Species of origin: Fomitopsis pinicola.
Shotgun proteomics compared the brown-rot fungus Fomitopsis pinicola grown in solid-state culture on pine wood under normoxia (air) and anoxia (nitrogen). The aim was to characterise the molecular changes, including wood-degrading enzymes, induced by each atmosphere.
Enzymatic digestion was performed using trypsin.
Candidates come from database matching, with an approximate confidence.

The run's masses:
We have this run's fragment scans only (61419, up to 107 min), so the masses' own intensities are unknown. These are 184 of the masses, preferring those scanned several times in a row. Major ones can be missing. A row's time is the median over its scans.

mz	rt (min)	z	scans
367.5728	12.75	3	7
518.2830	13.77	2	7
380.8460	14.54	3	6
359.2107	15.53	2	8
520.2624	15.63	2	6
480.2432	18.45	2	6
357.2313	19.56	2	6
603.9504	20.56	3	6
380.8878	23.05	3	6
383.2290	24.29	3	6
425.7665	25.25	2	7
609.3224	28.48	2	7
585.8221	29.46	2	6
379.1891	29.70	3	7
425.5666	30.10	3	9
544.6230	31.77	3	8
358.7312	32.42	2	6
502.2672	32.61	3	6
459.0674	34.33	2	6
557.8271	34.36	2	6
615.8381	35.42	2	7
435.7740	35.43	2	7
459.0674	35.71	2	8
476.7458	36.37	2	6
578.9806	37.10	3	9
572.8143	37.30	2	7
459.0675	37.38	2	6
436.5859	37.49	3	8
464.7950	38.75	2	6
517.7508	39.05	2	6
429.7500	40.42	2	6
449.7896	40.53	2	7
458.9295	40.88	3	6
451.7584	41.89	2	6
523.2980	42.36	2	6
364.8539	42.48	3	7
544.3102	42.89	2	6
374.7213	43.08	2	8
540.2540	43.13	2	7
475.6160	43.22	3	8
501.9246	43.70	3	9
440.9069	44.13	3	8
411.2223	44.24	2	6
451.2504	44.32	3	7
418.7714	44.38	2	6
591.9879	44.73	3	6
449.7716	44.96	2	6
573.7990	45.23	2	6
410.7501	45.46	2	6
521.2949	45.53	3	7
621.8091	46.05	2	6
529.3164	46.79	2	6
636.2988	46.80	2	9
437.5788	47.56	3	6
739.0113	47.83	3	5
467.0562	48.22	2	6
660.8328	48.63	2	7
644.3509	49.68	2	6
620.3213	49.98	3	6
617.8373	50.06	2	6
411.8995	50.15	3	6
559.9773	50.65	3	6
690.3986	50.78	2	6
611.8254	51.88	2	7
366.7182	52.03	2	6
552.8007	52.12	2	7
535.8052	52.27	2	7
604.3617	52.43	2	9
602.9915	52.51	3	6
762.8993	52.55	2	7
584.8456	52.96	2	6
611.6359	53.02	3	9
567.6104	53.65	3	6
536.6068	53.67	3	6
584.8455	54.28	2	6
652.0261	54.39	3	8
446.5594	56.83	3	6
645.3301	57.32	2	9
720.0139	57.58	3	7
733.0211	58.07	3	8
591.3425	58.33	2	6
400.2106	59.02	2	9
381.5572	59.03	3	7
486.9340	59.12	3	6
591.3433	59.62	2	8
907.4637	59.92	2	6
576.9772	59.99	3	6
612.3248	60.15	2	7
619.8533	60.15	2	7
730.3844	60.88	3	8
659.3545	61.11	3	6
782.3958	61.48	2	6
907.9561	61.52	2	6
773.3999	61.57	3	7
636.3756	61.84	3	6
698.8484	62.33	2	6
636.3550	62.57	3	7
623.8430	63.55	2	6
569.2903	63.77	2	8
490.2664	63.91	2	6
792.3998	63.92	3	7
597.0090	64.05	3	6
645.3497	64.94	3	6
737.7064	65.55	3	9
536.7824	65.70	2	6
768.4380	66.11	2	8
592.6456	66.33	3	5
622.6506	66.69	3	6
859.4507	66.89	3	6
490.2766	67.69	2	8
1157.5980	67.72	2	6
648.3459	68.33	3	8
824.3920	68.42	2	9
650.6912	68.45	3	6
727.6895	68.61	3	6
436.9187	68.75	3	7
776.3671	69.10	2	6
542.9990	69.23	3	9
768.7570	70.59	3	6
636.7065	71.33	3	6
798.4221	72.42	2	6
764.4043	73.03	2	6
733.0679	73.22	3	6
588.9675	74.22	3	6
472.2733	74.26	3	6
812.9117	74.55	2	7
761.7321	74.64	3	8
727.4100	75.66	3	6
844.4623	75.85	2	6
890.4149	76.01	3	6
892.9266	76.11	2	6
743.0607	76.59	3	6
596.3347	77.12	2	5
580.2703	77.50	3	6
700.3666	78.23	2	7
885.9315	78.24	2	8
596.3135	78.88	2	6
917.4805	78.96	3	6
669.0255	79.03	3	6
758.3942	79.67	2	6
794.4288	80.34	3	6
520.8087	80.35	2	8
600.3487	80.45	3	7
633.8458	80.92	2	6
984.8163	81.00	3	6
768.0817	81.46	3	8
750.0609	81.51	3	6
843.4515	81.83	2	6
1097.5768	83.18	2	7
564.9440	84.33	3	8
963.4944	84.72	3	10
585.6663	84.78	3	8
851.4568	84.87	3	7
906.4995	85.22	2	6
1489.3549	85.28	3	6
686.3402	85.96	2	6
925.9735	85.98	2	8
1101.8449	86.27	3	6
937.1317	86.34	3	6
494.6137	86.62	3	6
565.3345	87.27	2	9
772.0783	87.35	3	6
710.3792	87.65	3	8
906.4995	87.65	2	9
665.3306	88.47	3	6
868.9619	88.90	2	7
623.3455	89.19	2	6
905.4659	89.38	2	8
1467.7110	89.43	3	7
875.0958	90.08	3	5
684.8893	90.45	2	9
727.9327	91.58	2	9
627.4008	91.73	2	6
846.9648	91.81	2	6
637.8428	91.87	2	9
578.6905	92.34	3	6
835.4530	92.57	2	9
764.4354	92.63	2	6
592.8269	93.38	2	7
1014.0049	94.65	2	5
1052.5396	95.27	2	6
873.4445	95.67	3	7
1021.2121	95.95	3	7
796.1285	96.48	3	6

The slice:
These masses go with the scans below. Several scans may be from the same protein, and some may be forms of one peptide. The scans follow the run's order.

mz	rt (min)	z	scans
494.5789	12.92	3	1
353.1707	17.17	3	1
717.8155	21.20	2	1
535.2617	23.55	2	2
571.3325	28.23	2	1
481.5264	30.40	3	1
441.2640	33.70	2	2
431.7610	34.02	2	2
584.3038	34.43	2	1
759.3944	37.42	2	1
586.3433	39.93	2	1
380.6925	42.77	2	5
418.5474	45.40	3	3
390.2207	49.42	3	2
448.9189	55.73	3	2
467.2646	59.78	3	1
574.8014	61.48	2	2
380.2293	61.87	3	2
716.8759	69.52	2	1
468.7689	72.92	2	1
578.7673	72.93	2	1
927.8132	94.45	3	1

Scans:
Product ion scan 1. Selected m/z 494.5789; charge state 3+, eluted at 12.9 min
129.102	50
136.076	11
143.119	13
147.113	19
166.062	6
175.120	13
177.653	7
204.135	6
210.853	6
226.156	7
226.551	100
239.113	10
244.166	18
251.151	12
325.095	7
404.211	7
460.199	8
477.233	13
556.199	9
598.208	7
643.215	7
Fragment assignments: nothing assigned
Peptide: none found

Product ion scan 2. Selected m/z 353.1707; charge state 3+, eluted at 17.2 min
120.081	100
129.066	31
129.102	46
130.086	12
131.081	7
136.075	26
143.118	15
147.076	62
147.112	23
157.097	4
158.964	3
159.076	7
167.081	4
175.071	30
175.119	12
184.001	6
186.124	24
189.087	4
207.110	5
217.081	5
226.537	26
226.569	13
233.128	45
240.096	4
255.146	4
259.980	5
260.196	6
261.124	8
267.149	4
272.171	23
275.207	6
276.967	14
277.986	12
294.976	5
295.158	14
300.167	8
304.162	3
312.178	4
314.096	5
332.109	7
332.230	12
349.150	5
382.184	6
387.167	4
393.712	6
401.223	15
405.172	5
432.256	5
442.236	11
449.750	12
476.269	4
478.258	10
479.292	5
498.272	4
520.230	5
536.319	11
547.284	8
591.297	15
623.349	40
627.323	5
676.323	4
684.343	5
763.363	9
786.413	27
Fragment assignments: 120.08 -> imm(F) | 175.12 -> y1 | 267.15 -> a2 | 304.16 -> y2 | 382.18 -> y6^2+ | 432.26 -> y3 | 547.28 -> y4 | 676.32 -> y5 | 763.36 -> y6
Peptide: FFSEDKER
Certainty: fairly confident
From: Probable vacuolar protein sorting-associated protein 16 homolog (FOMPIDRAFT_1043679, S8F8S2, Fomitopsis schrenkii)
Likely also present: SSPYSGFGKK (3+), giving 147.11 -> y1 | 175.07 -> b2 | 275.21 -> y2 | 332.23 -> y3 | 536.32 -> y5 | 623.35 -> y6 | 786.41 -> y7

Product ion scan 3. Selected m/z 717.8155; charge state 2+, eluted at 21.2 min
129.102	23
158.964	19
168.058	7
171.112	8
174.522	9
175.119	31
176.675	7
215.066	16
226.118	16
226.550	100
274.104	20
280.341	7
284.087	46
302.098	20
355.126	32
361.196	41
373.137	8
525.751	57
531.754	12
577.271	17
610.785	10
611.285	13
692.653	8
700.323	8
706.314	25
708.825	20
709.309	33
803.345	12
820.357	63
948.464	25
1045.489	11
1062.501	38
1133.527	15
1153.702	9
Fragment assignments: 175.12 -> y1 | 215.07 -> b2 | 274.10 -> a3 | 284.09 -> b3-H2O | 302.10 -> b3 | 355.13 -> b4-H2O | 361.20 -> y2 | 373.14 -> b4 | 531.75 -> y8^2+ | 577.27 -> y4 | 610.79 -> y10^2+ | 611.29 -> y10^2+ M+1 | 706.31 -> y5 | 820.36 -> y6 | 1062.50 -> y8 | 1133.53 -> y9
Peptide: [Acetyl]-GDSANKNESEWR
Certainty: confident
From: Peptide-methionine (R)-S-oxide reductase (FOMPIDRAFT_1023393, S8FI08, Fomitopsis schrenkii)

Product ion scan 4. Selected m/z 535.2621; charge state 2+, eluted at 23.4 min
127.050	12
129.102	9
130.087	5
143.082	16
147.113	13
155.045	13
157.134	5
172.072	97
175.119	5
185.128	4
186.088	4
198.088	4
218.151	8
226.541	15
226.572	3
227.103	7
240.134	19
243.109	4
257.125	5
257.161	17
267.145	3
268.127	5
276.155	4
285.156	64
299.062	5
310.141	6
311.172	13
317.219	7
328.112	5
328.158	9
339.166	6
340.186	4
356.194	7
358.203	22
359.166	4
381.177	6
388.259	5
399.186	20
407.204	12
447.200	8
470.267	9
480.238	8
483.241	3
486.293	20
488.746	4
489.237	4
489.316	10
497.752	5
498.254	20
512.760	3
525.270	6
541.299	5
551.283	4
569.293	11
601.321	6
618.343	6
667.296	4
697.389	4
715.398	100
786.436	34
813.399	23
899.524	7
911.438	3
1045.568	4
Fragment assignments: 129.10 -> y1-H2O | 130.09 -> y1-NH3 | 143.08 -> b2 | 147.11 -> y1 | 257.13 -> b3 | 276.16 -> y2 | 407.20 -> y7^2+ | 486.29 -> y4 | 601.32 -> y5 | 813.40 -> y7
Peptide: AANPDDPLEK
Certainty: fairly confident
From: SURF4-domain-containing protein (FOMPIDRAFT_1025053, S8DWD9, Fomitopsis schrenkii)
Likely also present: GNLAPETAVAK (2+), giving 172.07 -> b2 | 218.15 -> y2 | 285.16 -> b3 | 317.22 -> y3 | 356.19 -> b4 | 388.26 -> y4 | 618.34 -> y6 | 715.40 -> y7 | 786.44 -> y8 | 899.52 -> y9

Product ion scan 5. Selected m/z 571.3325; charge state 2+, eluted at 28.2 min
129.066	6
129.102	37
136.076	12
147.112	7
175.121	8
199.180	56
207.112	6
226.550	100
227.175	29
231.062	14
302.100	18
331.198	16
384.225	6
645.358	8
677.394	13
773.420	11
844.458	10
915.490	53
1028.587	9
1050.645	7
Fragment assignments: 129.10 -> y1-H2O | 147.11 -> y1 | 199.18 -> a2 | 227.18 -> b2 | 384.23 -> internal LAAQ | 645.36 -> y5 | 773.42 -> y6 | 844.46 -> y7 | 915.49 -> y8 | 1028.59 -> y9
Peptide: LLAAQQQLEK
Certainty: confident
From: Probable vacuolar protein sorting-associated protein 16 homolog (FOMPIDRAFT_1043679, S8F8S2, Fomitopsis schrenkii)

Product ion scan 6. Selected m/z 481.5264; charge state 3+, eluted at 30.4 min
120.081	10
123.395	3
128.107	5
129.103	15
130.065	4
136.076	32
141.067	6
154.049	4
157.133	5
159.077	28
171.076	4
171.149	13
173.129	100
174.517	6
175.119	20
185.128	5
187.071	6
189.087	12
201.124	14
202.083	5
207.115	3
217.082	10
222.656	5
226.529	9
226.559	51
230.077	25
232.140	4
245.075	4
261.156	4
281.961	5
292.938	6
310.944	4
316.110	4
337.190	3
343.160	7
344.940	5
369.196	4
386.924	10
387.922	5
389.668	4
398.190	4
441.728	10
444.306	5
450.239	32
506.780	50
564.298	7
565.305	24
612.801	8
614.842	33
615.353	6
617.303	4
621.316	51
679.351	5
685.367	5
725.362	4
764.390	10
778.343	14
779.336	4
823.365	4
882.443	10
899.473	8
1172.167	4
Fragment assignments: 136.08 -> imm(Y) | 159.08 -> a2 | 175.12 -> y1 | 187.07 -> b2 | 232.14 -> y2 | 316.11 -> b3 | 369.20 -> y3 | 389.67 -> y6^2+
Peptide: DAEDAYYDMHGR
Certainty: confident
From: RRM domain-containing protein (FOMPIDRAFT_1024438, S8E249, Fomitopsis schrenkii)

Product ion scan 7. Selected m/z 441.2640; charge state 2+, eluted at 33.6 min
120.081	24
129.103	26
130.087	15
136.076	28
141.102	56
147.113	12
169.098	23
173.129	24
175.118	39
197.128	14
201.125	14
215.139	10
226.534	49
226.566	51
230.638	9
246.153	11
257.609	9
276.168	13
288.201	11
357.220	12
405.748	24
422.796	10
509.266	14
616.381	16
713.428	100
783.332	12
Fragment assignments: 141.10 -> a2 | 169.10 -> b2 | 175.12 -> y1 | 197.13 -> internal TI-H2O | 215.14 -> internal TI | 288.20 -> y2 | 357.22 -> y6^2+ | 405.75 -> y7^2+ | 616.38 -> y5 | 713.43 -> y6
Peptide: APPTINLR
Certainty: fairly confident
From: Protein farnesyltransferase subunit beta (FOMPIDRAFT_1026539, S8DQG1, Fomitopsis schrenkii)

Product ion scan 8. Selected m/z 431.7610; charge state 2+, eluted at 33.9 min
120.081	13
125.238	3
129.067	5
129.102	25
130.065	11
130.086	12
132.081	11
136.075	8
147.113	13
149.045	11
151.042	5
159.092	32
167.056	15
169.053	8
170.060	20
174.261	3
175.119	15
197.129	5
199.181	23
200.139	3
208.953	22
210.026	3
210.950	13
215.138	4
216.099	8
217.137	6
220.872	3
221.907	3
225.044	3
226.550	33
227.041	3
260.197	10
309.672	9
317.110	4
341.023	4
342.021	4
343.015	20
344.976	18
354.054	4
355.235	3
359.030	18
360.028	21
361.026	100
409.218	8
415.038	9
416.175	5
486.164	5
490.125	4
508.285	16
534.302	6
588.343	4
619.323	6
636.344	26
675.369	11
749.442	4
Fragment assignments: 136.08 -> imm(Y) | 175.12 -> y1 | 199.18 -> a2 | 355.24 -> b3 | 409.22 -> y3 | 508.29 -> y4 | 619.32 -> y5-NH3 | 636.34 -> y5 | 749.44 -> y6
Peptide: LLQVYAR
Certainty: fairly confident
From: Probable vacuolar protein sorting-associated protein 16 homolog (FOMPIDRAFT_1043679, S8F8S2, Fomitopsis schrenkii)

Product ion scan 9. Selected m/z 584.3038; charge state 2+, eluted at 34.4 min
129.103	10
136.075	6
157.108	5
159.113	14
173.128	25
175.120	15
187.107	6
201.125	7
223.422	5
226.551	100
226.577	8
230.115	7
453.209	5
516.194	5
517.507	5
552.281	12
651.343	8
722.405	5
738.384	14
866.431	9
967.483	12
Fragment assignments: 136.08 -> imm(Y) | 157.11 -> y1-H2O | 173.13 -> a2 | 175.12 -> y1 | 201.13 -> b2 | 453.21 -> y3 | 552.28 -> y4 | 651.34 -> y5 | 738.38 -> y6 | 866.43 -> y7 | 967.48 -> y8
Peptide: SLTQSVVYDR
Certainty: confident
From: Mak10-domain-containing protein (FOMPIDRAFT_1165502, S8E0R9, Fomitopsis schrenkii)

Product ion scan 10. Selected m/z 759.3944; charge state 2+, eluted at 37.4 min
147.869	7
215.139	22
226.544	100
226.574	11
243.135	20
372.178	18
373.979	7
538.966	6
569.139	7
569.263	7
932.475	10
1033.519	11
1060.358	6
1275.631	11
Fragment assignments: 215.14 -> a2 | 243.14 -> b2 | 372.18 -> b3 | 932.48 -> y8 | 1033.52 -> y9 | 1275.63 -> y11
Peptide: IEELTNQLNQTSK
Certainty: fairly confident
From: Uncharacterized protein (FOMPIDRAFT_1129114, S8E163, Fomitopsis schrenkii)

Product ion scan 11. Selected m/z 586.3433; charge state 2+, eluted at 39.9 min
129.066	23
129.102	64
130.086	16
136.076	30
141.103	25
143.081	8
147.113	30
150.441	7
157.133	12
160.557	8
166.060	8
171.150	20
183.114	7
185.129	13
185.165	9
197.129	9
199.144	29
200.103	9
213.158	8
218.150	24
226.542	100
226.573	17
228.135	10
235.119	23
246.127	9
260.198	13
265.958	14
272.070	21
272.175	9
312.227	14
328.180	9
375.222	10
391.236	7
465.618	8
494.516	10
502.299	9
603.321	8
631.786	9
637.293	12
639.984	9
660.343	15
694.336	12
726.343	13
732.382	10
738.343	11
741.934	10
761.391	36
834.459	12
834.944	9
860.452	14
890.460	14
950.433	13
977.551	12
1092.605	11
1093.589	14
Fragment assignments: 171.15 -> a2 | 199.14 -> b2 | 312.23 -> b3 | 603.32 -> y7 | 660.34 -> y8 | 761.39 -> y9 | 860.45 -> y10
Peptide: VVLVTGGGSGIGR
Certainty: fairly confident
From: NAD-binding protein (FOMPIDRAFT_92574, S8DWG4, Fomitopsis schrenkii)

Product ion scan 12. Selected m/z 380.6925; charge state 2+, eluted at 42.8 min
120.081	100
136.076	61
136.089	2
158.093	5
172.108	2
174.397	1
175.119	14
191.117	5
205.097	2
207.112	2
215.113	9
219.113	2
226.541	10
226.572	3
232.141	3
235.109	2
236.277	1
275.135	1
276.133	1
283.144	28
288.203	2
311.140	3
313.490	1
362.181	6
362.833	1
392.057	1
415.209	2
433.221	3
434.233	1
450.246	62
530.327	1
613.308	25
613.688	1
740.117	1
Fragment assignments: nothing assigned
Peptide: not identified

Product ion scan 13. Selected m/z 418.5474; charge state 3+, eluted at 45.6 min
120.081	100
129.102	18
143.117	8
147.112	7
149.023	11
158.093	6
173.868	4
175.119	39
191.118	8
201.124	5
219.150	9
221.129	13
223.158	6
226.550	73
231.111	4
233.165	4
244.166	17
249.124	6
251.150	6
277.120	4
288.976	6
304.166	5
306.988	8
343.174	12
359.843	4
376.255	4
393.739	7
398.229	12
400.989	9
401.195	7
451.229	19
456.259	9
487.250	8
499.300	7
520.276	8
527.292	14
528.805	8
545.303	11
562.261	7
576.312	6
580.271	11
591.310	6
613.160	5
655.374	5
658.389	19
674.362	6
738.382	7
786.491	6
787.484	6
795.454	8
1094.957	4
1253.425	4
Fragment assignments: 120.08 -> imm(F) | 158.09 -> y1-NH3 | 175.12 -> y1 | 304.17 -> y2 | 343.17 -> b3 | 451.23 -> y3 | 456.26 -> b4 | 499.30 -> a5 | 527.29 -> b5 | 562.26 -> y4-H2O | 580.27 -> y4 | 674.36 -> b6
Peptide: ARDLAFEFER
Certainty: confident
From: RRM domain-containing protein (FOMPIDRAFT_1024438, S8E249, Fomitopsis schrenkii)

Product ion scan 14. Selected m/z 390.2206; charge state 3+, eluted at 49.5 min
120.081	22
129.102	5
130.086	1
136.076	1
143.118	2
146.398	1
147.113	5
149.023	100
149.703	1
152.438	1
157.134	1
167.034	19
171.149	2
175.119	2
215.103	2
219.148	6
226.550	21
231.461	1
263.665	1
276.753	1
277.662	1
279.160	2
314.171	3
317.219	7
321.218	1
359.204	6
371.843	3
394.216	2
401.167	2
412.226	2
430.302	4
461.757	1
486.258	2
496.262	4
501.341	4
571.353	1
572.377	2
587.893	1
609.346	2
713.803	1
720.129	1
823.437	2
Fragment assignments: nothing assigned
Peptide: no confident match
A peptide near this m/z would explain some peaks: IKDELAAIGLK (3+), giving 147.11 -> y1 | 317.22 -> y3 | 430.30 -> y4 | 486.26 -> b4 | 501.34 -> y5 | 572.38 -> y6

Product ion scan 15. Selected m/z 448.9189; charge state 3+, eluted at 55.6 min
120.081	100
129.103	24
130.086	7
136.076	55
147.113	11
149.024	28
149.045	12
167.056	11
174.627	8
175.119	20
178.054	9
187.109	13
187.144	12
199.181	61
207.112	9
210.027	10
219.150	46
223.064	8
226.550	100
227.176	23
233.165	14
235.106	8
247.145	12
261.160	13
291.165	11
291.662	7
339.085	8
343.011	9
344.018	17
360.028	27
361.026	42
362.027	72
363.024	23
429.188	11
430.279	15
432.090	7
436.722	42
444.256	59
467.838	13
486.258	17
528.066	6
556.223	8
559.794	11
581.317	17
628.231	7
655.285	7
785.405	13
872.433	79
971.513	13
Fragment assignments: 120.08 -> imm(F) | 175.12 -> y1 | 187.11 -> internal VS | 199.18 -> a2 | 219.15 -> internal FV-CO | 227.18 -> b2 | 233.17 -> internal LF-CO | 247.15 -> internal FV | 261.16 -> internal LF | 291.17 -> y5^2+ | 429.19 -> internal SGFH | 436.72 -> y8^2+ | 444.26 -> y4 | 486.26 -> y9^2+ | 559.79 -> y10^2+ | 581.32 -> y5 | 785.41 -> y7 | 872.43 -> y8 | 971.51 -> y9
Peptide: ILFVSGFHPATR
Certainty: confident
From: RRM domain-containing protein (FOMPIDRAFT_1024438, S8E249, Fomitopsis schrenkii)

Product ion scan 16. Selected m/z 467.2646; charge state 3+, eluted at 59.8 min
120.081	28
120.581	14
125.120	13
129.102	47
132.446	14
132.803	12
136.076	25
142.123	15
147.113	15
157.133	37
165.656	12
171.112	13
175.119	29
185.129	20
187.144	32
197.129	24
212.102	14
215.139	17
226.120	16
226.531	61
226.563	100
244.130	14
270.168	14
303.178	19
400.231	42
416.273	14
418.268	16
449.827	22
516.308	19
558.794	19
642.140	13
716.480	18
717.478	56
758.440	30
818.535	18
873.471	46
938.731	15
Fragment assignments: 157.13 -> a2 | 175.12 -> y1 | 185.13 -> b2 | 516.31 -> y4 | 558.79 -> y9^2+ | 758.44 -> y6 | 873.47 -> y7
Peptide: LAVDKDLEEIVR
Certainty: fairly confident
From: Uncharacterized protein (DAEQUDRAFT_728293, A0A165PC82, Daedalea quercina)

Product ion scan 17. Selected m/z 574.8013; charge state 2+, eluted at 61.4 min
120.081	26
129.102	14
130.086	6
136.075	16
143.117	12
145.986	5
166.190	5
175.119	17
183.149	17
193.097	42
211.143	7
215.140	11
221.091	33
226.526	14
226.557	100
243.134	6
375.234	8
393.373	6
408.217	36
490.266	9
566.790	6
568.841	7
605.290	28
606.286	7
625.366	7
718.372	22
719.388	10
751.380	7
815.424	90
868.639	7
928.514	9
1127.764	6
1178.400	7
Fragment assignments: nothing assigned
Peptide: not identified

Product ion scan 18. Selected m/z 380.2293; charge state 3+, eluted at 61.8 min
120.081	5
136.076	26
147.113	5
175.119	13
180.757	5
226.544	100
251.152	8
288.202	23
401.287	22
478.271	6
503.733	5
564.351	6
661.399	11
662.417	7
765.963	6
Fragment assignments: 136.08 -> imm(Y) | 175.12 -> y1 | 251.15 -> internal LH | 288.20 -> y2 | 401.29 -> y3 | 478.27 -> b4 | 564.35 -> y4 | 661.40 -> y5
Peptide: NLHLPYLLR
Certainty: confident
From: Protein farnesyltransferase subunit beta (FOMPIDRAFT_1026539, S8DQG1, Fomitopsis schrenkii)

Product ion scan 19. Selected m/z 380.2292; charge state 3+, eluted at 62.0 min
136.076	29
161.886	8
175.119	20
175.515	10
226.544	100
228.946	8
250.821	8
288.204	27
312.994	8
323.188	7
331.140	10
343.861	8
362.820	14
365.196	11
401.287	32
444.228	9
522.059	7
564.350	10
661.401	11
The same precursor as scan 18 and at about the same time. The peaks in common include scan 18's y1, y2, y3, y4 and y5.
Fragment assignments: 136.08 -> imm(Y) | 175.12 -> y1 | 288.20 -> y2 | 365.20 -> b3 | 401.29 -> y3 | 564.35 -> y4 | 661.40 -> y5
Peptide: NLHLPYLLR
Certainty: confident
From: Protein farnesyltransferase subunit beta (FOMPIDRAFT_1026539, S8DQG1, Fomitopsis schrenkii)

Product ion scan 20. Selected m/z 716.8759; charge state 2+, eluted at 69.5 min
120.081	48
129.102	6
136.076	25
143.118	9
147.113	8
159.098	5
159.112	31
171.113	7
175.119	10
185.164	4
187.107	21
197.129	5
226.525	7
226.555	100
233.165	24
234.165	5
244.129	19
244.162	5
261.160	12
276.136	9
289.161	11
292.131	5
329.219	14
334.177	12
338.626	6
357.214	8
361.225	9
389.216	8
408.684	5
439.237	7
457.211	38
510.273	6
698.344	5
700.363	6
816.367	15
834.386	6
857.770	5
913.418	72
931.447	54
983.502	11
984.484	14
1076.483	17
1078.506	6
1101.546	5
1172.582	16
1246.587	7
Fragment assignments: 120.08 -> imm(F) | 175.12 -> y1 | 233.17 -> a2 | 234.17 -> a2 M+1 | 261.16 -> b2 | 389.22 -> b4 | 816.37 -> y7-H2O | 834.39 -> y7 | 913.42 -> y8-H2O | 931.45 -> y8 | 1101.55 -> y10 | 1172.58 -> y11
Peptide: IFAGLPTLSENDR
Certainty: confident
From: SURF4-domain-containing protein (FOMPIDRAFT_1025053, S8DWD9, Fomitopsis schrenkii)

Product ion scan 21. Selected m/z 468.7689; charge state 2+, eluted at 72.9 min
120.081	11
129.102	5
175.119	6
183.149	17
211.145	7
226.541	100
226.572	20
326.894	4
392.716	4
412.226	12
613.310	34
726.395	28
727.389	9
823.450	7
Fragment assignments: 120.08 -> imm(F) | 175.12 -> y1 | 183.15 -> a2 | 211.15 -> b2 | 412.23 -> y7^2+ | 613.31 -> y5 | 726.40 -> y6 | 823.45 -> y7
Peptide: LPLGSFFR
Certainty: confident
From: Probable vacuolar protein sorting-associated protein 16 homolog (FOMPIDRAFT_1043679, S8F8S2, Fomitopsis schrenkii)

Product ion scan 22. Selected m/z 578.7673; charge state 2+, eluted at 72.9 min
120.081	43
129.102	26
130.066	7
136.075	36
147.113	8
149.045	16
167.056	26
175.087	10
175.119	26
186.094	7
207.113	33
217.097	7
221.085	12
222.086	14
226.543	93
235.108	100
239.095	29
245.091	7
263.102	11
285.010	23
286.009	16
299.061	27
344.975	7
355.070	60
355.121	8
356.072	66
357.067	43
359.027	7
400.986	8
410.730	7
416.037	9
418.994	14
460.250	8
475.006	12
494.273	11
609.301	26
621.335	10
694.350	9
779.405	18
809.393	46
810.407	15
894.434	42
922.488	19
Fragment assignments: 120.08 -> imm(F) | 175.12 -> y1 | 235.11 -> a2 | 245.09 -> b2-H2O | 263.10 -> b2 | 494.27 -> y4 | 609.30 -> y5 | 779.41 -> y7 | 894.43 -> y8
Peptide: DFDGLDTFAR
Certainty: confident
From: Probable vacuolar protein sorting-associated protein 16 homolog (FOMPIDRAFT_1043679, S8F8S2, Fomitopsis schrenkii)

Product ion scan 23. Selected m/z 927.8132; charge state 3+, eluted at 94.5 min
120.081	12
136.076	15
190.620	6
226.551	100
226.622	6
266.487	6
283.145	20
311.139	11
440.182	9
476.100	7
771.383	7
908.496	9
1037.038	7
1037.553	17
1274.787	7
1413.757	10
Fragment assignments: 120.08 -> imm(F) | 136.08 -> imm(Y) | 283.15 -> a2 | 311.14 -> b2 | 440.18 -> b3 | 908.50 -> y8 | 1037.04 -> y18^2+ | 1413.76 -> y12
Peptide: FYEIGVPLSYAQYTQLSPAHLIDR
Certainty: tentative
From: Probable vacuolar protein sorting-associated protein 16 homolog (FOMPIDRAFT_1043679, S8F8S2, Fomitopsis schrenkii), if the peptide is right

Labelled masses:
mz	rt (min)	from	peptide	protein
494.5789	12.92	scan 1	unassigned	-
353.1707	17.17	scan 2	FFSEDKER	Probable vacuolar protein sorting-associated protein 16 homolog (S8F8S2)
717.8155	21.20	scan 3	[Acetyl]-GDSANKNESEWR	Peptide-methionine (R)-S-oxide reductase (S8FI08)
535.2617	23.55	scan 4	AANPDDPLEK	SURF4-domain-containing protein (S8DWD9)
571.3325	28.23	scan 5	LLAAQQQLEK	Probable vacuolar protein sorting-associated protein 16 homolog (S8F8S2)
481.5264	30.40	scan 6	DAEDAYYDMHGR	RRM domain-containing protein (S8E249)
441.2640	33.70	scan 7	APPTINLR	Protein farnesyltransferase subunit beta (S8DQG1)
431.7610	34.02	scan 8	LLQVYAR	Probable vacuolar protein sorting-associated protein 16 homolog (S8F8S2)
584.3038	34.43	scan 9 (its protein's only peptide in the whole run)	SLTQSVVYDR	Mak10-domain-containing protein (S8E0R9) (rests on one peptide)
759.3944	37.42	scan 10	IEELTNQLNQTSK	Uncharacterized protein (S8E163)
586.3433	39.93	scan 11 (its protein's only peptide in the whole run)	VVLVTGGGSGIGR	NAD-binding protein (S8DWG4) (rests on one peptide)
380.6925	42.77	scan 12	unassigned	-
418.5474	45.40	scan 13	ARDLAFEFER	RRM domain-containing protein (S8E249)
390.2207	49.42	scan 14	unassigned	-
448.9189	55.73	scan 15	ILFVSGFHPATR	RRM domain-containing protein (S8E249)
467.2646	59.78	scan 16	LAVDKDLEEIVR	Uncharacterized protein (A0A165PC82)
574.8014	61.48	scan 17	unassigned	-
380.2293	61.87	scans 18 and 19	NLHLPYLLR	Protein farnesyltransferase subunit beta (S8DQG1)
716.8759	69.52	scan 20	IFAGLPTLSENDR	SURF4-domain-containing protein (S8DWD9)
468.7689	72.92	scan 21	LPLGSFFR	Probable vacuolar protein sorting-associated protein 16 homolog (S8F8S2)
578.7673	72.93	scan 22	DFDGLDTFAR	Probable vacuolar protein sorting-associated protein 16 homolog (S8F8S2)
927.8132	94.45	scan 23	FYEIGVPLSYAQYTQLSPAHLIDR (uncertain)	Probable vacuolar protein sorting-associated protein 16 homolog (S8F8S2), if the peptide is right

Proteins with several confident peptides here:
- Scans 2, 5, 8, 21 and 22: 5 peptides of Probable vacuolar protein sorting-associated protein 16 homolog (FOMPIDRAFT_1043679, S8F8S2, Fomitopsis schrenkii). These scans cover residues 589-596, 611-617, 664-671, 684-693 and 749-758 of its 844 residues. Scan 23 may belong here too.
- Scans 4 and 20: 2 peptides of SURF4-domain-containing protein (FOMPIDRAFT_1025053, S8DWD9, Fomitopsis schrenkii). These scans cover residues 35-44 and 183-195 of its 312 residues.
- Scans 6, 13 and 15: 3 peptides of RRM domain-containing protein (FOMPIDRAFT_1024438, S8E249, Fomitopsis schrenkii). These scans cover residues 4-25 and 57-68 of its 187 residues.
- Scans 7, 18 and 19: 2 peptides of Protein farnesyltransferase subunit beta (FOMPIDRAFT_1026539, S8DQG1, Fomitopsis schrenkii). These scans cover residues 54-62 and 284-291 of its 522 residues.